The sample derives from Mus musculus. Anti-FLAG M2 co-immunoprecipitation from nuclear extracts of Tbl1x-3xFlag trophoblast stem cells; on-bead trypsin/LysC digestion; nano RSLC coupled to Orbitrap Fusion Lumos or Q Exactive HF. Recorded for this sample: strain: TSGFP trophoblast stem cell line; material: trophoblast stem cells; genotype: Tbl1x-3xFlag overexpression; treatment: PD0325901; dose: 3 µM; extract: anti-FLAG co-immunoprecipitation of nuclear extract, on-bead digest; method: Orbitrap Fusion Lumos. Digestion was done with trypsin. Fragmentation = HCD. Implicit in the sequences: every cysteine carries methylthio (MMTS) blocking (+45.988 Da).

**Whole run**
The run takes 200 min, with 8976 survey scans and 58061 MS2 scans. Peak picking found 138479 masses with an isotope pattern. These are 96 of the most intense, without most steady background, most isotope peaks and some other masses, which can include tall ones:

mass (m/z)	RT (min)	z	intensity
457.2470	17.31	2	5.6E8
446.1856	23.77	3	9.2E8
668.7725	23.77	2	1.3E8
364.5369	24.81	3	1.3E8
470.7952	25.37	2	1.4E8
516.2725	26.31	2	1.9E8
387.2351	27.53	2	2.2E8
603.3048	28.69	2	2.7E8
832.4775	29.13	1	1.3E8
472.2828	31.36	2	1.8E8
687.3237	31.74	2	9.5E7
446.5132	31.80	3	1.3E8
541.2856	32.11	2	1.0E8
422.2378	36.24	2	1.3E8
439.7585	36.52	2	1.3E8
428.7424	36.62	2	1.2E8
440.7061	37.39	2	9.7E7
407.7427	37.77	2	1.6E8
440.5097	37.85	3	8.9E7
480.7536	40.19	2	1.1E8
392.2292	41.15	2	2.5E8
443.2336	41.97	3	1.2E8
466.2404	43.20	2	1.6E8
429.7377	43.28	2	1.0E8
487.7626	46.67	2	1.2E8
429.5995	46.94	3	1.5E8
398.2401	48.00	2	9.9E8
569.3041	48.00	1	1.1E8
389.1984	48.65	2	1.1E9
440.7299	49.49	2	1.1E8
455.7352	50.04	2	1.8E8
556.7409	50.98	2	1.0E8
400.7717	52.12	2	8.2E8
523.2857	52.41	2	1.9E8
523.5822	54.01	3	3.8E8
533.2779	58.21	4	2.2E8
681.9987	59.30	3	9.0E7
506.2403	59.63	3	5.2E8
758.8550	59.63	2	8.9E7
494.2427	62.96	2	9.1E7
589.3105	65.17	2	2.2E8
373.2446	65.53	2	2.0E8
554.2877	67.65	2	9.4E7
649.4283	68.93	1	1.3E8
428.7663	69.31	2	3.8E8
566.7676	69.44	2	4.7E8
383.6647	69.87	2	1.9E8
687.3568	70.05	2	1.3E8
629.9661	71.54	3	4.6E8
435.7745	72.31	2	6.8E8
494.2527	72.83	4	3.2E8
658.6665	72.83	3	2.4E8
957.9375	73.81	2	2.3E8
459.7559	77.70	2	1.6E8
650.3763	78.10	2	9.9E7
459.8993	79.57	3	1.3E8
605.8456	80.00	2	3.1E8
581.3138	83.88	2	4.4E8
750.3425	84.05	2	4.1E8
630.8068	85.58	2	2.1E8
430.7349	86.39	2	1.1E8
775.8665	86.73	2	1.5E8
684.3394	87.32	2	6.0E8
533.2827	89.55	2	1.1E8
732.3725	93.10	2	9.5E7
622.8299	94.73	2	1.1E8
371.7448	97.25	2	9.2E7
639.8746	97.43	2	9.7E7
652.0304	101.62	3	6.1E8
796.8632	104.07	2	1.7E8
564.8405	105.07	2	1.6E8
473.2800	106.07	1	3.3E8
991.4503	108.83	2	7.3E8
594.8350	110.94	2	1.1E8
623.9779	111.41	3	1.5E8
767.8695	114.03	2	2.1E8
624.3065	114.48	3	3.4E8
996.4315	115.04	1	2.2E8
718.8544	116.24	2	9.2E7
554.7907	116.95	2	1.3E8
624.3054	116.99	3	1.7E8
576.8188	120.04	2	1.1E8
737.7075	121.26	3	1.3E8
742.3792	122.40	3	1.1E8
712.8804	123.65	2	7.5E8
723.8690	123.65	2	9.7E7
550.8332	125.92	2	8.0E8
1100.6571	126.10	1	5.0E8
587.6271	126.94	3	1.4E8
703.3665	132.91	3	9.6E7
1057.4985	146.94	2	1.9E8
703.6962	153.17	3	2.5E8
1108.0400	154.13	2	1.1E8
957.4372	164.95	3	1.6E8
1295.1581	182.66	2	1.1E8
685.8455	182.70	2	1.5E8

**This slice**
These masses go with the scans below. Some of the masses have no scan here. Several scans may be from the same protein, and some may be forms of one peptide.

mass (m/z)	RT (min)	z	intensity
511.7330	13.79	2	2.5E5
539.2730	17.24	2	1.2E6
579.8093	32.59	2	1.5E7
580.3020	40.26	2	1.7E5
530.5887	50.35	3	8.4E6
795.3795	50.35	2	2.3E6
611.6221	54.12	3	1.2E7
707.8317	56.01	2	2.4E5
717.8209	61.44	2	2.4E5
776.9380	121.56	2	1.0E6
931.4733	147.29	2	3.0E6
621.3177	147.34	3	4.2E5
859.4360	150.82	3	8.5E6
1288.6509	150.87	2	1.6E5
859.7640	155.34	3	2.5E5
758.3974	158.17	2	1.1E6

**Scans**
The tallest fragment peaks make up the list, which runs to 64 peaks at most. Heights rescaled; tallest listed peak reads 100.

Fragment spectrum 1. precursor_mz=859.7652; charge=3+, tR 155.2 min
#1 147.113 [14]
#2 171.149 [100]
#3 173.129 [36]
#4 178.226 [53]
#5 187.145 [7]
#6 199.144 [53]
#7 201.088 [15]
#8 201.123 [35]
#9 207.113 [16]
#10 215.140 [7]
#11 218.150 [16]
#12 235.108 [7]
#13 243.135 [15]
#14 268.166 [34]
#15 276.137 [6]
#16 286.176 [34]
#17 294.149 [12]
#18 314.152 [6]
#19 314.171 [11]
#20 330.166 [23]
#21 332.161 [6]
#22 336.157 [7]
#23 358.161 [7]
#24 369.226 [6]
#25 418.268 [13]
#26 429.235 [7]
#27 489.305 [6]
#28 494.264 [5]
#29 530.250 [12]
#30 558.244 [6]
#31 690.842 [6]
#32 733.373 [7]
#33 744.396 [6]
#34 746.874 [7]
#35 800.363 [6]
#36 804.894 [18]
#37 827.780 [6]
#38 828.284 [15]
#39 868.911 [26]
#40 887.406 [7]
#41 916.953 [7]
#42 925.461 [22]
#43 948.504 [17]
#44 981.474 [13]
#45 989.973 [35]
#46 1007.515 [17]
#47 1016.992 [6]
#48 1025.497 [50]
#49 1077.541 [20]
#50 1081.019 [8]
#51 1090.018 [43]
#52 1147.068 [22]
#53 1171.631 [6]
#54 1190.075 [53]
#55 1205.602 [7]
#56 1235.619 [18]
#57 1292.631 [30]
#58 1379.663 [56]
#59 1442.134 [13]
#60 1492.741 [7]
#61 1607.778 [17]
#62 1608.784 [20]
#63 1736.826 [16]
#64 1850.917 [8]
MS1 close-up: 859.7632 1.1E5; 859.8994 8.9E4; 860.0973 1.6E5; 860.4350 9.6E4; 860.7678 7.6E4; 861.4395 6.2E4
Match: VVSLEAELQ(deam)DISSQESKDEASLAK
How sure: almost certain, 98%
Source protein: Unconventional myosin-XVIIIa (Myo18a, Q9JMH9)
What each peak is:
| m/z | ion |
|---|---|
| 147.113 | y1 |
| 171.149 | a2 |
| 199.144 | b2 |
| 201.088 | int EA |
| 201.123 | y2-NH3 |
| 215.140 | int LE-CO |
| 218.150 | y2 |
| 243.135 | int LE |
| 268.166 | b3-H2O |
| 286.176 | b3 |
| 314.171 | int LEA |
| 330.166 | int SLE |
| 358.161 | int LQ(deam)D |
| 418.268 | y4 |
| 429.235 | int VSLE |
| 489.305 | y5 |
| 733.373 | y7 |
| 746.874 | y14 2+ |
| 868.911 | y16 2+ |
| 916.953 | y17-NH3 2+ |
| 925.461 | y17 2+ |
| 948.504 | y9 |
| 981.474 | y18-NH3 2+ |
| 989.973 | y18 2+ |
| 1016.992 | y19-NH3 2+ |
| 1025.497 | y19 2+ |
| 1077.541 | y10 |
| 1081.019 | y20-H2O 2+ |
| 1090.018 | y20 2+ |
| 1190.075 | y22 2+ |
| 1205.602 | y11 |
| 1292.631 | y12 |
| 1379.663 | y13 |
| 1492.741 | y14 |
| 1607.778 | y15 |
| 1608.784 | y15 isotope |
| 1736.826 | y16 |

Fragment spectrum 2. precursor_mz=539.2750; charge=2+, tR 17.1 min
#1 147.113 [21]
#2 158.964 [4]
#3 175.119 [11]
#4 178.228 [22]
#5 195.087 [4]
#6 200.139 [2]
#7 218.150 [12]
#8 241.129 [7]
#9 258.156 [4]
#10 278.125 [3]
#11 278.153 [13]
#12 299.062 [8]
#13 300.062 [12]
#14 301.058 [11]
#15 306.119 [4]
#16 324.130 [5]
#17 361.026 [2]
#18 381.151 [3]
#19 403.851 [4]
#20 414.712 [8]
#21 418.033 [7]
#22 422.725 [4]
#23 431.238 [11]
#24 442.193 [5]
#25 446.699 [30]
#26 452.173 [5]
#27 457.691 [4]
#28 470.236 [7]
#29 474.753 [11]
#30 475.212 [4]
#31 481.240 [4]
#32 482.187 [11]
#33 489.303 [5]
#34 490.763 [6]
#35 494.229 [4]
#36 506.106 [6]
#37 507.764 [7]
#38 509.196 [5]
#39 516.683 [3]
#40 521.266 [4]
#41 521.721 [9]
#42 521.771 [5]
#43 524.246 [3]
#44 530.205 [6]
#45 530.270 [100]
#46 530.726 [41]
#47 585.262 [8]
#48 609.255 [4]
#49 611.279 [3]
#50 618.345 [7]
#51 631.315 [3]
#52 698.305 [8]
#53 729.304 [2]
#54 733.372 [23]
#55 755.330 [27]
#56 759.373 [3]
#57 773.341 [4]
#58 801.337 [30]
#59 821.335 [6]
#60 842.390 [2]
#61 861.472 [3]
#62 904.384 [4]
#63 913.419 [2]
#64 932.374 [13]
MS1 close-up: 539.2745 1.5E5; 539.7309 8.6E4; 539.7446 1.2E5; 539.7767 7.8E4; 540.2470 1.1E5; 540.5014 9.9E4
Against scan 1, the neutral mass is about 1499.74 Da lighter. The peaks in common include scan 1's y1, y2, y5 and y7.
Match: ESKDEASLAK
How sure: almost certain, 99%
Source protein: Unconventional myosin-XVIIIa (Myo18a, Q9JMH9)
What each peak is:
| m/z | ion |
|---|---|
| 147.113 | y1 |
| 200.139 | y2-H2O |
| 218.150 | y2 |
| 422.725 | y8-NH3 2+ |
| 431.238 | y8 2+ |
| 442.193 | b4-H2O |
| 474.753 | y9 2+ |
| 489.303 | y5 |
| 530.270 | parent-H2O 2+ |
| 618.345 | y6 |
| 729.304 | b7-H2O |
| 733.372 | y7 |
| 842.390 | b8-H2O |
| 861.472 | y8 |
| 913.419 | b9-H2O |

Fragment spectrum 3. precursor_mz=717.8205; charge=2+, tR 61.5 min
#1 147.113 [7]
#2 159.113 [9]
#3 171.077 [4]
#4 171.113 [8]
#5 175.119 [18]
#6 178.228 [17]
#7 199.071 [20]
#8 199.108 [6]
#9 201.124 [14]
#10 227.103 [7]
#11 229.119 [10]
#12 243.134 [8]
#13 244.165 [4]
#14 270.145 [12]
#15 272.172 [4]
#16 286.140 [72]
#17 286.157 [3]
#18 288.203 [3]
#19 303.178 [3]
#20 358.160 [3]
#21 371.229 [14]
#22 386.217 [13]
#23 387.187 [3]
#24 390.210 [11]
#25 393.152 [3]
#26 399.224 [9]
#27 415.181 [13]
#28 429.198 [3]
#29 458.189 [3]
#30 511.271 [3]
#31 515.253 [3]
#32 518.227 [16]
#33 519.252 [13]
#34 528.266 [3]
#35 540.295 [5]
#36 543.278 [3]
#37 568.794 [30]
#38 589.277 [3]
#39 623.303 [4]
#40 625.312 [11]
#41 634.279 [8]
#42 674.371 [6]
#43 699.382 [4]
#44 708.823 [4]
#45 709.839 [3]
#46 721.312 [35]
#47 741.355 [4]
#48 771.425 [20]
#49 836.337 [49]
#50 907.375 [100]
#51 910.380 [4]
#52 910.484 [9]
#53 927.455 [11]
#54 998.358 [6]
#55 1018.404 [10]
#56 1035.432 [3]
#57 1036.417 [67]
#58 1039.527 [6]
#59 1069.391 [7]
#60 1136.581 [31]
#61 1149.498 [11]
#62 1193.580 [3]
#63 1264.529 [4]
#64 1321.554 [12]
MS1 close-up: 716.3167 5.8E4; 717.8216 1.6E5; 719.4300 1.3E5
Match: LGDLQ(deam)ADSDESQR
How sure: almost certain, 99%
Source protein: Unconventional myosin-XVIIIa (Myo18a, Q9JMH9)
What each peak is:
| m/z | ion |
|---|---|
| 171.113 | b2 |
| 175.119 | y1 |
| 201.124 | int DL-CO |
| 229.119 | int DL |
| 243.134 | int LQ(deam) |
| 286.140 | b3 |
| 303.178 | y2 |
| 358.160 | int DLQ(deam) |
| 371.229 | a4 |
| 390.210 | y3 |
| 399.224 | b4 |
| 415.181 | int GDLQ(deam) |
| 429.198 | int DLQ(deam)A |
| 519.252 | y4 |
| 528.266 | b5 |
| 634.279 | y5 |
| 721.312 | y6 |
| 836.337 | y7 |
| 907.375 | y8 |
| 1018.404 | y9-H2O |
| 1036.417 | y9 |
| 1149.498 | y10 |
| 1264.529 | y11 |
| 1321.554 | y12 |

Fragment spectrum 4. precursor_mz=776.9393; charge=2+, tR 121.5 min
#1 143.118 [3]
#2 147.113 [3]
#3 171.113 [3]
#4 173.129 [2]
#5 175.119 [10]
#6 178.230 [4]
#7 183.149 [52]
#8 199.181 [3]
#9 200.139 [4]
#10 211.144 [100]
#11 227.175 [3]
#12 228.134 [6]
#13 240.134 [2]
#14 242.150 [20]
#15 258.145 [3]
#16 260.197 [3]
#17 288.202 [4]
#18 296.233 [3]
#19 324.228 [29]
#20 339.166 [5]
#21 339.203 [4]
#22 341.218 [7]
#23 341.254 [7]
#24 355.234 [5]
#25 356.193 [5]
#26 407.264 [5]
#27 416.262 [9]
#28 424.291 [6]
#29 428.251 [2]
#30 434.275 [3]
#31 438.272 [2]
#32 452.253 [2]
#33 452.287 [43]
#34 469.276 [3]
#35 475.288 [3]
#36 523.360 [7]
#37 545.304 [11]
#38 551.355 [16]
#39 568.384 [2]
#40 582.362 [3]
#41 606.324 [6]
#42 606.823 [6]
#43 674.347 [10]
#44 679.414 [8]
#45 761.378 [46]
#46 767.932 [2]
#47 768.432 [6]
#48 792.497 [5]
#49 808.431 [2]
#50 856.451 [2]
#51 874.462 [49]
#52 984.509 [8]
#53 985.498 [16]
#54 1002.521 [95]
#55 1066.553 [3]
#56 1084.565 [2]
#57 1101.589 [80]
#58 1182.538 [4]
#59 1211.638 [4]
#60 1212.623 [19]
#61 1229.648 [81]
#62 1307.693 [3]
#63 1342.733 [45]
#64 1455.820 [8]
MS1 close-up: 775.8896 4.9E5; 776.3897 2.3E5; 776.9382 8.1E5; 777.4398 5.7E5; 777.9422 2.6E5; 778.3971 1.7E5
Match: PLIQVQLSEEQIR
How sure: almost certain, 99%
Source protein: Unconventional myosin-XVIIIa (Myo18a, Q9JMH9)
What each peak is:
| m/z | ion |
|---|---|
| 175.119 | y1 |
| 183.149 | a2 |
| 199.181 | int LI-CO |
| 200.139 | int QV-CO |
| 211.144 | b2 |
| 227.175 | int LI |
| 228.134 | int QV |
| 242.150 | int IQ |
| 288.202 | y2 |
| 296.233 | a3 |
| 324.228 | b3 |
| 341.218 | int IQV |
| 355.234 | int LIQ |
| 356.193 | int QVQ |
| 416.262 | y3 |
| 424.291 | a4 |
| 428.251 | int VQLS |
| 434.275 | b4-H2O |
| 452.287 | b4 |
| 469.276 | int IQVQ |
| 523.360 | a5 |
| 545.304 | y4 |
| 551.355 | b5 |
| 606.324 | y10-H2O 2+ |
| 606.823 | y10-H2O 2+ isotope |
| 674.347 | y5 |
| 679.414 | b6 |
| 761.378 | y6 |
| 767.932 | parent-H2O 2+ |
| 768.432 | parent-NH3 2+ |
| 792.497 | b7 |
| 856.451 | y7-H2O |
| 874.462 | y7 |
| 984.509 | y8-H2O |
| 985.498 | y8-NH3 |
| 1002.521 | y8 |
| 1084.565 | y9-NH3 |
| 1101.589 | y9 |
| 1211.638 | y10-H2O |
| 1212.623 | y10-NH3 |
| 1229.648 | y10 |
| 1342.733 | y11 |
| 1455.820 | y12 |

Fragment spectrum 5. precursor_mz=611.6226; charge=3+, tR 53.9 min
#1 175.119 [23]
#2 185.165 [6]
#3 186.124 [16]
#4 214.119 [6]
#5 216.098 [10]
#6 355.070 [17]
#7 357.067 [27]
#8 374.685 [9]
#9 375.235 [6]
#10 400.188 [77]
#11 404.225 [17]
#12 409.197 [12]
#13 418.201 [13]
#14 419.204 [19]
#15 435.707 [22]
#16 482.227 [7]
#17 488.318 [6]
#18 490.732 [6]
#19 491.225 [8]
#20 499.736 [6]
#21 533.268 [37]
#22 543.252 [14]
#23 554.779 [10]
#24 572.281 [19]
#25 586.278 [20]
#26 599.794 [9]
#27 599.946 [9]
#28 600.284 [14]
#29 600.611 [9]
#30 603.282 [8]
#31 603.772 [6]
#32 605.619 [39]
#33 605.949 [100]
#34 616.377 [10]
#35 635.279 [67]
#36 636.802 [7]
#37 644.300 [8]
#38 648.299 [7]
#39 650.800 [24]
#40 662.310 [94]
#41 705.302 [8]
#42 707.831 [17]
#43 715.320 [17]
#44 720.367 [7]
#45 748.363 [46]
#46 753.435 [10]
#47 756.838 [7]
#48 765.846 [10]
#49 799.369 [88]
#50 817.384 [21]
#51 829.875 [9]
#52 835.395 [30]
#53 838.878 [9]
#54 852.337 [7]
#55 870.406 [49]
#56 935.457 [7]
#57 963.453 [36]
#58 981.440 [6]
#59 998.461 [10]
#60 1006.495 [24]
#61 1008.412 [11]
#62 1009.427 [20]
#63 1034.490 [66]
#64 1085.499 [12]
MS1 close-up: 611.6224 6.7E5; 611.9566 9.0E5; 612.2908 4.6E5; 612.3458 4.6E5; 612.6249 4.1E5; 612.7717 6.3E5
Match: RFDSELSQAHEETQR
How sure: almost certain, 99%
Source protein: Unconventional myosin-XVIIIa (Myo18a, Q9JMH9)
What each peak is:
| m/z | ion |
|---|---|
| 175.119 | y1 |
| 216.098 | int SQ |
| 374.685 | b6 2+ |
| 400.188 | y6 2+ |
| 404.225 | y3 |
| 409.197 | b7-H2O 2+ |
| 418.201 | b7 2+ |
| 419.204 | b3 |
| 435.707 | y7 2+ |
| 482.227 | b8 2+ |
| 490.732 | y8-H2O 2+ |
| 491.225 | y8-NH3 2+ |
| 499.736 | y8 2+ |
| 533.268 | y4 |
| 543.252 | y9 2+ |
| 586.278 | b10 2+ |
| 599.794 | y10 2+ |
| 605.619 | parent-H2O 3+ |
| 605.949 | parent-NH3 3+ |
| 635.279 | b5 |
| 644.300 | y5-H2O |
| 650.800 | b11 2+ |
| 662.310 | y5 |
| 707.831 | y12 2+ |
| 715.320 | b12 2+ |
| 720.367 | a6 |
| 748.363 | b6 |
| 756.838 | b13-H2O 2+ |
| 765.846 | b13 2+ |
| 799.369 | y6 |
| 817.384 | b7-H2O |
| 829.875 | b14 2+ |
| 835.395 | b7 |
| 838.878 | y14 2+ |
| 870.406 | y7 |
| 935.457 | a8 |
| 963.453 | b8 |
| 981.440 | y8-NH3 |
| 998.461 | y8 |
| 1006.495 | a9 |
| 1034.490 | b9 |
| 1085.499 | y9 |

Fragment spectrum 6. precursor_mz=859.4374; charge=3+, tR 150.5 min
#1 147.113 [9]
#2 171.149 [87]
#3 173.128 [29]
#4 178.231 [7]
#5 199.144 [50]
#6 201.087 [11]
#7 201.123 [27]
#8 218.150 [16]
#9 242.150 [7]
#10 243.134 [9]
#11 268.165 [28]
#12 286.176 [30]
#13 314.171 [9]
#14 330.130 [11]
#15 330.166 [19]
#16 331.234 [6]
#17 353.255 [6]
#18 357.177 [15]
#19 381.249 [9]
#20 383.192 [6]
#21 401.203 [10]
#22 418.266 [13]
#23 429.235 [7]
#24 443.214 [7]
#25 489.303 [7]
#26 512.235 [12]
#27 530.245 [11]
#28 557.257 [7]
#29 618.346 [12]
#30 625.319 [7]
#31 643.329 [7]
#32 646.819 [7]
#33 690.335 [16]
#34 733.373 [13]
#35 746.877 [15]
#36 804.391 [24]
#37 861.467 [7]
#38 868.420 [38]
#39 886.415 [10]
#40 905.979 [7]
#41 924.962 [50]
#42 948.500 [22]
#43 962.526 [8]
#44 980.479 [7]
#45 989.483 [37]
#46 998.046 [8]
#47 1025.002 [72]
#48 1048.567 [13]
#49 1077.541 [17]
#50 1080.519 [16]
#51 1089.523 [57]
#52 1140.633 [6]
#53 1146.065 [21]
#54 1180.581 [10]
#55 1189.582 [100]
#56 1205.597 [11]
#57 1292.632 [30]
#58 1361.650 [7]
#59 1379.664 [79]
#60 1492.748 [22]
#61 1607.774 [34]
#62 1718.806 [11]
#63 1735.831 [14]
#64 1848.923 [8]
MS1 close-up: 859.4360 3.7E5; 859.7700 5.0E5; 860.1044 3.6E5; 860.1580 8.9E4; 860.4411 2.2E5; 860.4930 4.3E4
Compared with scan 1, this peptide measures about 0.98 Da lighter. Shared peaks include scan 1's y9, y10, y11, y12, y13, y14, y14 2+ and y15. Moved by the same mass, divided by the ion's charge: scan 1's y16 to 1735.831, y16 2+ to 868.420, y17 2+ to 924.962, y18 2+ to 989.483, y19 2+ to 1025.002.
Match: VVSLEAELQDISSQESKDEASLAK
How sure: almost certain, 99%
Source protein: Unconventional myosin-XVIIIa (Myo18a, Q9JMH9)
What each peak is:
| m/z | ion |
|---|---|
| 147.113 | y1 |
| 171.149 | a2 |
| 199.144 | b2 |
| 201.087 | int EA |
| 201.123 | y2-NH3 |
| 218.150 | y2 |
| 242.150 | int LQ |
| 243.134 | int LE |
| 268.165 | b3-H2O |
| 286.176 | b3 |
| 314.171 | int LEA |
| 330.130 | int EAE |
| 330.166 | int SLE |
| 331.234 | y3 |
| 357.177 | int LQD |
| 381.249 | b4-H2O |
| 401.203 | int SLEA |
| 418.266 | y4 |
| 429.235 | int VSLE |
| 443.214 | int LEAE |
| 489.303 | y5 |
| 618.346 | y6 |
| 646.819 | y12 2+ |
| 690.335 | y13 2+ |
| 733.373 | y7 |
| 746.877 | y14 2+ |
| 804.391 | y15 2+ |
| 861.467 | y8 |
| 868.420 | y16 2+ |
| 924.962 | y17 2+ |
| 948.500 | y9 |
| 980.479 | y18-H2O 2+ |
| 989.483 | y18 2+ |
| 1025.002 | y19 2+ |
| 1077.541 | y10 |
| 1080.519 | y20-H2O 2+ |
| 1089.523 | y20 2+ |
| 1146.065 | y21 2+ |
| 1180.581 | y22-H2O 2+ |
| 1189.582 | y22 2+ |
| 1205.597 | y11 |
| 1292.632 | y12 |
| 1361.650 | y13-H2O |
| 1379.664 | y13 |
| 1492.748 | y14 |
| 1607.774 | y15 |
| 1718.806 | y16-NH3 |
| 1735.831 | y16 |
| 1848.923 | y17 |

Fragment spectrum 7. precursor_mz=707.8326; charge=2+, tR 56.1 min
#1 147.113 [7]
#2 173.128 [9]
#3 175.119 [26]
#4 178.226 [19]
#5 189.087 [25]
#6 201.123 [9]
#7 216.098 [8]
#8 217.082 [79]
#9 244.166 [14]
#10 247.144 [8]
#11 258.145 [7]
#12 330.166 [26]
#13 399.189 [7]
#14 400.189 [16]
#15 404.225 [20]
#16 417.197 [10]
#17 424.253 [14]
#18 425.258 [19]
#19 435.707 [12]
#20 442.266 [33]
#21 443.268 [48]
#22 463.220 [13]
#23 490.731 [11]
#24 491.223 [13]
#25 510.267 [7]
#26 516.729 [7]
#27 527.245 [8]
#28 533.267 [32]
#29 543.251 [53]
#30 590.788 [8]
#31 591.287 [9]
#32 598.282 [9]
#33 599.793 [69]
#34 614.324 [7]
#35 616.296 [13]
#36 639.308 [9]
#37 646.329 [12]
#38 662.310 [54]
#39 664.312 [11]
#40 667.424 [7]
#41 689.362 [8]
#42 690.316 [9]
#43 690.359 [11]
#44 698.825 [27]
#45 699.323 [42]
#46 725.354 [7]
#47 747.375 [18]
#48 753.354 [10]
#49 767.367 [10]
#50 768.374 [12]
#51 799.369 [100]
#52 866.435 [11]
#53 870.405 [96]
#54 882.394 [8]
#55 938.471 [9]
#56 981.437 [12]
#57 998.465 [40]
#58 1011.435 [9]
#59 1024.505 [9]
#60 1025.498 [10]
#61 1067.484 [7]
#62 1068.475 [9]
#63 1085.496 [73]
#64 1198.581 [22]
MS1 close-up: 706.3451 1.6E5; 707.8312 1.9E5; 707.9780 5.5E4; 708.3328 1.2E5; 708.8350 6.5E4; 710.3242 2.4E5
Relative to scan 5, this peptide measures about 418.20 Da lighter. Recurring here: scan 5's y6, y6 2+, y7, y7 2+, y8, y9, y9 2+ and y10 2+. Shifted by that mass: that scan's b5 to 217.082 (b2 here), b6 to 330.166 (b3 here), b7 to 417.197 (b4 here), b9 to 616.296 (b6 here).
Match: SELSQAHEETQR
How sure: almost certain, 99%
Source protein: Unconventional myosin-XVIIIa (Myo18a, Q9JMH9)
What each peak is:
| m/z | ion |
|---|---|
| 173.128 | int LS-CO |
| 175.119 | y1 |
| 189.087 | a2 |
| 201.123 | int LS |
| 216.098 | int SQ |
| 217.082 | b2 |
| 330.166 | b3 |
| 399.189 | b4-H2O |
| 400.189 | y6 2+ |
| 404.225 | y3 |
| 417.197 | b4 |
| 435.707 | y7 2+ |
| 490.731 | y8-H2O 2+ |
| 491.223 | y8-NH3 2+ |
| 527.245 | b5-H2O |
| 533.267 | y4 |
| 543.251 | y9 2+ |
| 590.788 | y10-H2O 2+ |
| 591.287 | y10-H2O 2+ isotope |
| 598.282 | b6-H2O |
| 599.793 | y10 2+ |
| 616.296 | b6 |
| 662.310 | y5 |
| 664.312 | y11 2+ |
| 698.825 | parent-H2O 2+ |
| 699.323 | parent-NH3 2+ |
| 725.354 | a7 |
| 753.354 | b7 |
| 799.369 | y6 |
| 870.405 | y7 |
| 882.394 | b8 |
| 981.437 | y8-NH3 |
| 998.465 | y8 |
| 1011.435 | b9 |
| 1067.484 | y9-H2O |
| 1068.475 | y9-NH3 |
| 1085.496 | y9 |
| 1198.581 | y10 |

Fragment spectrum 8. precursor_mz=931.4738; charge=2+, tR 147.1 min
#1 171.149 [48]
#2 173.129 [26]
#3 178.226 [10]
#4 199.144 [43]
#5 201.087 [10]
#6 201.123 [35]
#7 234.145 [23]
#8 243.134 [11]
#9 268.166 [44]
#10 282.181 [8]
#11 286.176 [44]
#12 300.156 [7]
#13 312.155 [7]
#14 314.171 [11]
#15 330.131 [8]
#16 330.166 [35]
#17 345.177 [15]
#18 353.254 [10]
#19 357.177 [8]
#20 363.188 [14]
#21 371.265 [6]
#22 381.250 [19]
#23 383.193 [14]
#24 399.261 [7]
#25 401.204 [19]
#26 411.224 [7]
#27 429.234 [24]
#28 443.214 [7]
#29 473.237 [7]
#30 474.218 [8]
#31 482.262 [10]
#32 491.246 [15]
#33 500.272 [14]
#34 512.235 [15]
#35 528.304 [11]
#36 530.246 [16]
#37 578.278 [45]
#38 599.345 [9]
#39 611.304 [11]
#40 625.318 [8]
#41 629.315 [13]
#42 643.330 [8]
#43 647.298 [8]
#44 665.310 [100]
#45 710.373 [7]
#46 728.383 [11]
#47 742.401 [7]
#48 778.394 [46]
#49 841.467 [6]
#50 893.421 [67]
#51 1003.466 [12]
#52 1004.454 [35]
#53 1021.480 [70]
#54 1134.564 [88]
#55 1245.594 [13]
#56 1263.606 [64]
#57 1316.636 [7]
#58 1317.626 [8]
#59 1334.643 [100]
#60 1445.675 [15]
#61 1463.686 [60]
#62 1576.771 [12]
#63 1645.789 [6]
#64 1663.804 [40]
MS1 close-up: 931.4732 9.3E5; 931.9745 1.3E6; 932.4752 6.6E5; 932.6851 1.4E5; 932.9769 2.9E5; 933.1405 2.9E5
Compared with scan 6, this peptide measures about 714.36 Da lighter. Recurring here: that scan's b2 and b3. Shifted by that mass: that scan's y9 to 234.145 (y2 here), y10 to 363.188 (y3 here), y11 to 491.246 (y4 here), y12 to 578.278 (y5 here), y13 to 665.310 (y6 here).
Match: VVSLEAELQDISSQESK
How sure: almost certain, 99%
Source protein: Unconventional myosin-XVIIIa (Myo18a, Q9JMH9)
What each peak is:
| m/z | ion |
|---|---|
| 171.149 | a2 |
| 173.129 | int SL-CO |
| 199.144 | b2 |
| 201.087 | int EA |
| 201.123 | int SL |
| 234.145 | y2 |
| 243.134 | int LE |
| 268.166 | b3-H2O |
| 286.176 | b3 |
| 312.155 | int SLE-H2O |
| 314.171 | int LEA |
| 330.131 | int EAE |
| 330.166 | int SLE |
| 345.177 | y3-H2O |
| 357.177 | int LQD |
| 363.188 | y3 |
| 371.265 | a4 |
| 381.250 | b4-H2O |
| 399.261 | b4 |
| 401.204 | int SLEA |
| 429.234 | int VSLE |
| 443.214 | int LEAE |
| 473.237 | y4-H2O |
| 474.218 | y4-NH3 |
| 491.246 | y4 |
| 528.304 | b5 |
| 578.278 | y5 |
| 599.345 | b6 |
| 647.298 | y6-H2O |
| 665.310 | y6 |
| 710.373 | b7-H2O |
| 728.383 | b7 |
| 778.394 | y7 |
| 841.467 | b8 |
| 893.421 | y8 |
| 1003.466 | y9-H2O |
| 1004.454 | y9-NH3 |
| 1021.480 | y9 |
| 1134.564 | y10 |
| 1245.594 | y11-H2O |
| 1263.606 | y11 |
| 1316.636 | y12-H2O |
| 1317.626 | y12-NH3 |
| 1334.643 | y12 |
| 1445.675 | y13-H2O |
| 1463.686 | y13 |
| 1576.771 | y14 |
| 1645.789 | y15-H2O |
| 1663.804 | y15 |

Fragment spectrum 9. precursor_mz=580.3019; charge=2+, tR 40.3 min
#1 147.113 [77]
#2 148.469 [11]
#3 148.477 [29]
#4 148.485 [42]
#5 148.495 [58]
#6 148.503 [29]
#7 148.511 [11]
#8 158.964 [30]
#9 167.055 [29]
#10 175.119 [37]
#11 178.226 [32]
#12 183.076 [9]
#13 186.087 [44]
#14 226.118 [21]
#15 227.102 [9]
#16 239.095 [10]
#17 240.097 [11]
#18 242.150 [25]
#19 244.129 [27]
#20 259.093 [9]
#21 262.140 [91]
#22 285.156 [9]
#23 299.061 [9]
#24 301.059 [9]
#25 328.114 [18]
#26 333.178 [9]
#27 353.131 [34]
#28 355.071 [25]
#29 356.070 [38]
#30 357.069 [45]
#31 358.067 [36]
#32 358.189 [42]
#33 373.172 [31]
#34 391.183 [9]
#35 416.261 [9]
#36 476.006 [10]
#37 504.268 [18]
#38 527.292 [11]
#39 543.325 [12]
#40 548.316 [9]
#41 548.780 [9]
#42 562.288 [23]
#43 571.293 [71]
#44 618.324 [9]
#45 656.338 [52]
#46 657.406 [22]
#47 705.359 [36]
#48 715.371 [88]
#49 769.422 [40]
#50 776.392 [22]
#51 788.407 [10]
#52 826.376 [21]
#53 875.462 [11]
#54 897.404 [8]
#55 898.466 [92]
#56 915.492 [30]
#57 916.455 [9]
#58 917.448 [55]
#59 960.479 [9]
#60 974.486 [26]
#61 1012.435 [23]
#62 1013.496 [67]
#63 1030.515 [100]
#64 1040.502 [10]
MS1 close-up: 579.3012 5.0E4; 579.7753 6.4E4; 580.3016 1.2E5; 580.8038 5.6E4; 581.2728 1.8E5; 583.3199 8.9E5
Match: RLQQ(deam)ELEDK
How sure: about even, 60%
Other candidates: RLQ(deam)QELEDK (about even, 40%)
Source protein: Unconventional myosin-XVIIIa (Myo18a, Q9JMH9)
What each peak is (top candidate):
| m/z | ion |
|---|---|
| 147.113 | y1 |
| 244.129 | y2-H2O |
| 262.140 | y2 |
| 373.172 | y3-H2O |
| 391.183 | y3 |
| 504.268 | y4 |
| 527.292 | b4 |
| 571.293 | parent-H2O 2+ |
| 656.338 | b5 |
| 769.422 | b6 |
| 898.466 | b7 |
| 1013.496 | b8 |

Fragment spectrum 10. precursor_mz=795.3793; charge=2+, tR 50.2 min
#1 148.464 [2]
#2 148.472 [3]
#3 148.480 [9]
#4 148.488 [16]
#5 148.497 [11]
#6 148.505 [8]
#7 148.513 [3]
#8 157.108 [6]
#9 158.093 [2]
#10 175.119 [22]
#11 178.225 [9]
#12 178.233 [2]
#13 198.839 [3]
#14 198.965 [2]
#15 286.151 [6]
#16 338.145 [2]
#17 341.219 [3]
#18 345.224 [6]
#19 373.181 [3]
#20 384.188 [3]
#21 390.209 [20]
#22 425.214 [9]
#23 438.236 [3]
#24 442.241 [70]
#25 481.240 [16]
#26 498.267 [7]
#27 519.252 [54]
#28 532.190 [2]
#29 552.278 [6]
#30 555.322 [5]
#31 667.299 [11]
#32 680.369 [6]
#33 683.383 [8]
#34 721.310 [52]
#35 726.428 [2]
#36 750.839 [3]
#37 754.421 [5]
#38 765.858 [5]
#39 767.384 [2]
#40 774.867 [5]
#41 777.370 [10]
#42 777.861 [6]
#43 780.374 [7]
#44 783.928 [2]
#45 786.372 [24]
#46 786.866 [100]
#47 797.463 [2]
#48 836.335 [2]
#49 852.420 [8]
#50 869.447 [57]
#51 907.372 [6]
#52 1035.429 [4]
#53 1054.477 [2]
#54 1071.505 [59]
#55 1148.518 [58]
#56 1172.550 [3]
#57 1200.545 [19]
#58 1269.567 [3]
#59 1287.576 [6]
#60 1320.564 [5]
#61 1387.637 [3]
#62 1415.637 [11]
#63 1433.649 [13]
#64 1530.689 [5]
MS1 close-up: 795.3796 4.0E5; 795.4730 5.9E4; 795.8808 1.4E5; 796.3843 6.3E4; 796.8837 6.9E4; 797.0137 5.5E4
Relative to scan 3, the neutral mass is about 155.12 Da heavier. The peaks in common include scan 3's y1, y3, y4, y6, y7 and y8. Shifted by that mass: that scan's b5 to 683.383 (b6 here).
Match: RLGDLQADSDESQR
How sure: almost certain, 99%
Source protein: Unconventional myosin-XVIIIa (Myo18a, Q9JMH9)
What each peak is:
| m/z | ion |
|---|---|
| 157.108 | y1-H2O |
| 158.093 | y1-NH3 |
| 175.119 | y1 |
| 286.151 | y2-NH3 |
| 373.181 | y3-NH3 |
| 390.209 | y3 |
| 425.214 | b4-NH3 |
| 442.241 | b4 |
| 519.252 | y4 |
| 555.322 | b5 |
| 683.383 | b6 |
| 721.310 | y6 |
| 726.428 | a7 |
| 754.421 | b7 |
| 786.372 | parent-H2O 2+ |
| 786.866 | parent-NH3 2+ |
| 836.335 | y7 |
| 852.420 | b8-NH3 |
| 869.447 | b8 |
| 907.372 | y8 |
| 1035.429 | y9 |
| 1054.477 | b10-NH3 |
| 1071.505 | b10 |
| 1148.518 | y10 |
| 1172.550 | a11 |
| 1200.545 | b11 |
| 1269.567 | b12-H2O |
| 1287.576 | b12 |
| 1320.564 | y12 |
| 1387.637 | a13 |
| 1415.637 | b13 |
| 1433.649 | y13 |

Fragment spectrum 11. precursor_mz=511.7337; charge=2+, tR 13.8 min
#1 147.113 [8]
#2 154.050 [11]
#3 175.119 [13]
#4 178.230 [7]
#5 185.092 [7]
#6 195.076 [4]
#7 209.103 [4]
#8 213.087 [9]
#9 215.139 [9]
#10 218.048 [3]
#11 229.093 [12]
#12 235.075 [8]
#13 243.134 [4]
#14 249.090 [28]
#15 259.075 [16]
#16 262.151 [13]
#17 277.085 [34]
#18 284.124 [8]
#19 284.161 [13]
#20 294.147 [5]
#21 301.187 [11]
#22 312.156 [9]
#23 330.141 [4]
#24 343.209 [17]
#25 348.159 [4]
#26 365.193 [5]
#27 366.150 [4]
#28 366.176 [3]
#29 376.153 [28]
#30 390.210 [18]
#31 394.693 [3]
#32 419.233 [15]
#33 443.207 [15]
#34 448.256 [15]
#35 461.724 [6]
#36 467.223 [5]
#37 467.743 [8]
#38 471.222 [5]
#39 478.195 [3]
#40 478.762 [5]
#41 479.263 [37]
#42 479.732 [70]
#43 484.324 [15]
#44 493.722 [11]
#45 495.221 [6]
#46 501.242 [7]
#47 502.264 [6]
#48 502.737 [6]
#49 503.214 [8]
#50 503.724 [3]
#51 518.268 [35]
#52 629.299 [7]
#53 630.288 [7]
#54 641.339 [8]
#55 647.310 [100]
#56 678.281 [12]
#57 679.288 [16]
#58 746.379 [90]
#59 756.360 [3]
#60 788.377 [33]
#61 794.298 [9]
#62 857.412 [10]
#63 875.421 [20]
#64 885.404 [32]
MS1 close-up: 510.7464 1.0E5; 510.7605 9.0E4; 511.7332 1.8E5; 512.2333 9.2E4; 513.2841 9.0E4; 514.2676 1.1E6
Match: M(ox)EVEQQSR
How sure: almost certain, 99%
Source protein: Unconventional myosin-XVIIIa (Myo18a, Q9JMH9)
What each peak is:
| m/z | ion |
|---|---|
| 175.119 | y1 |
| 213.087 | b2-CH4SO |
| 249.090 | a2 |
| 259.075 | b2-H2O |
| 262.151 | y2 |
| 277.085 | b2 |
| 312.156 | b3-CH4SO |
| 348.159 | a3 |
| 376.153 | b3 |
| 390.210 | y3 |
| 479.732 | parent-CH4SO 2+ |
| 501.242 | y4-NH3 |
| 503.214 | parent-NH3 2+ |
| 518.268 | y4 |
| 629.299 | y5-H2O |
| 630.288 | y5-NH3 |
| 647.310 | y5 |
| 746.379 | y6 |
| 857.412 | y7-H2O |
| 875.421 | y7 |

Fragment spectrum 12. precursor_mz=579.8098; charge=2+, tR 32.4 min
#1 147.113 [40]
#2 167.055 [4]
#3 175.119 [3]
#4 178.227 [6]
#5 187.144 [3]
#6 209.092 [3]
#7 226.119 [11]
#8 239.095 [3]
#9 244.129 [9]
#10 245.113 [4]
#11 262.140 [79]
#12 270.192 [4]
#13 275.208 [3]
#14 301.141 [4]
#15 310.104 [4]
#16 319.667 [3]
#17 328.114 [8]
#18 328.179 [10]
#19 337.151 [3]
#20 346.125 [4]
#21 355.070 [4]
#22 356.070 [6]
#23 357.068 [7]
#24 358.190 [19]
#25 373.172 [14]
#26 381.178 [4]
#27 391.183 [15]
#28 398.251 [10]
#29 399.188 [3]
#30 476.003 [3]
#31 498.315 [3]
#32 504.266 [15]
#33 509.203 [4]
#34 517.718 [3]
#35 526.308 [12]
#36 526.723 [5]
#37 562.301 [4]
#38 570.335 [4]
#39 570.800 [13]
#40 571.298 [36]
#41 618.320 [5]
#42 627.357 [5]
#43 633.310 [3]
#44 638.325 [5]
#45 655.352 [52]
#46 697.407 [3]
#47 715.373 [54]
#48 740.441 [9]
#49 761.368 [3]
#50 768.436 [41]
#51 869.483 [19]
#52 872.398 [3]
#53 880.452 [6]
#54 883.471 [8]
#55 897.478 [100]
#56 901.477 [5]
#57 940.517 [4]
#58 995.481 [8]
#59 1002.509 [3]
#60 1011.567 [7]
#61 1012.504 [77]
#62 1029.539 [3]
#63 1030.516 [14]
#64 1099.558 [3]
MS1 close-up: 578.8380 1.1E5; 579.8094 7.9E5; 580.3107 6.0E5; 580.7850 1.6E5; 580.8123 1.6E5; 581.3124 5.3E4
Match: RLQQELEDK
How sure: almost certain, 99%
Source protein: Unconventional myosin-XVIIIa (Myo18a, Q9JMH9)
What each peak is:
| m/z | ion |
|---|---|
| 147.113 | y1 |
| 244.129 | y2-H2O |
| 245.113 | y2-NH3 |
| 262.140 | y2 |
| 270.192 | b2 |
| 319.667 | b5-NH3 2+ |
| 328.179 | b5 2+ |
| 373.172 | y3-H2O |
| 391.183 | y3 |
| 398.251 | b3 |
| 498.315 | a4 |
| 504.266 | y4 |
| 526.308 | b4 |
| 570.800 | parent-H2O 2+ |
| 571.298 | parent-NH3 2+ |
| 627.357 | a5 |
| 633.310 | y5 |
| 638.325 | b5-NH3 |
| 655.352 | b5 |
| 740.441 | a6 |
| 761.368 | y6 |
| 768.436 | b6 |
| 869.483 | a7 |
| 872.398 | y7-NH3 |
| 880.452 | b7-NH3 |
| 897.478 | b7 |
| 995.481 | b8-NH3 |
| 1002.509 | y8 |
| 1012.504 | b8 |
Further peaks fit a co-eluting peptide: EESVPPSSTAR/2 at m/z 580.28, with y1 175.119, b3 346.125, y6 618.320, y7 715.373, y9 901.477, y10 1030.516

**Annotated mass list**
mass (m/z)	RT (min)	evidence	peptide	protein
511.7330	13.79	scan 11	M(ox)EVEQQSR	Myo18a
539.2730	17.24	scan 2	ESKDEASLAK	Myo18a
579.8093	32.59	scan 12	RLQQELEDK	Myo18a
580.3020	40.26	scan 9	RLQQ(deam)ELEDK (site uncertain)	Myo18a
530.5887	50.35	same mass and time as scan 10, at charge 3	RLGDLQADSDESQR	Myo18a
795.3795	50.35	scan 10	RLGDLQADSDESQR	Myo18a
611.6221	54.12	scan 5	RFDSELSQAHEETQR	Myo18a
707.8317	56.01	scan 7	SELSQAHEETQR	Myo18a
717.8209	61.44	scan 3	LGDLQ(deam)ADSDESQR	Myo18a
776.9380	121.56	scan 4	PLIQVQLSEEQIR	Myo18a
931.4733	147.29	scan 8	VVSLEAELQDISSQESK	Myo18a
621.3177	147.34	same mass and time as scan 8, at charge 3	VVSLEAELQDISSQESK	Myo18a
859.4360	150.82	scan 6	VVSLEAELQDISSQESKDEASLAK	Myo18a
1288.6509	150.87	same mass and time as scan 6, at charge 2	VVSLEAELQDISSQESKDEASLAK	Myo18a
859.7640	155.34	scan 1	VVSLEAELQ(deam)DISSQESKDEASLAK	Myo18a
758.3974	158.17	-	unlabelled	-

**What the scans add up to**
- Scans 1, 2, 3, 4, 5, 6, 7, 8, 9, 10, 11 and 12: 10 peptides of Unconventional myosin-XVIIIa (Myo18a, Q9JMH9). These scans cover residues 1241-1253, 1384-1400, 1406-1419, 1458-1472 and 1512-1535 of its 2050 residues.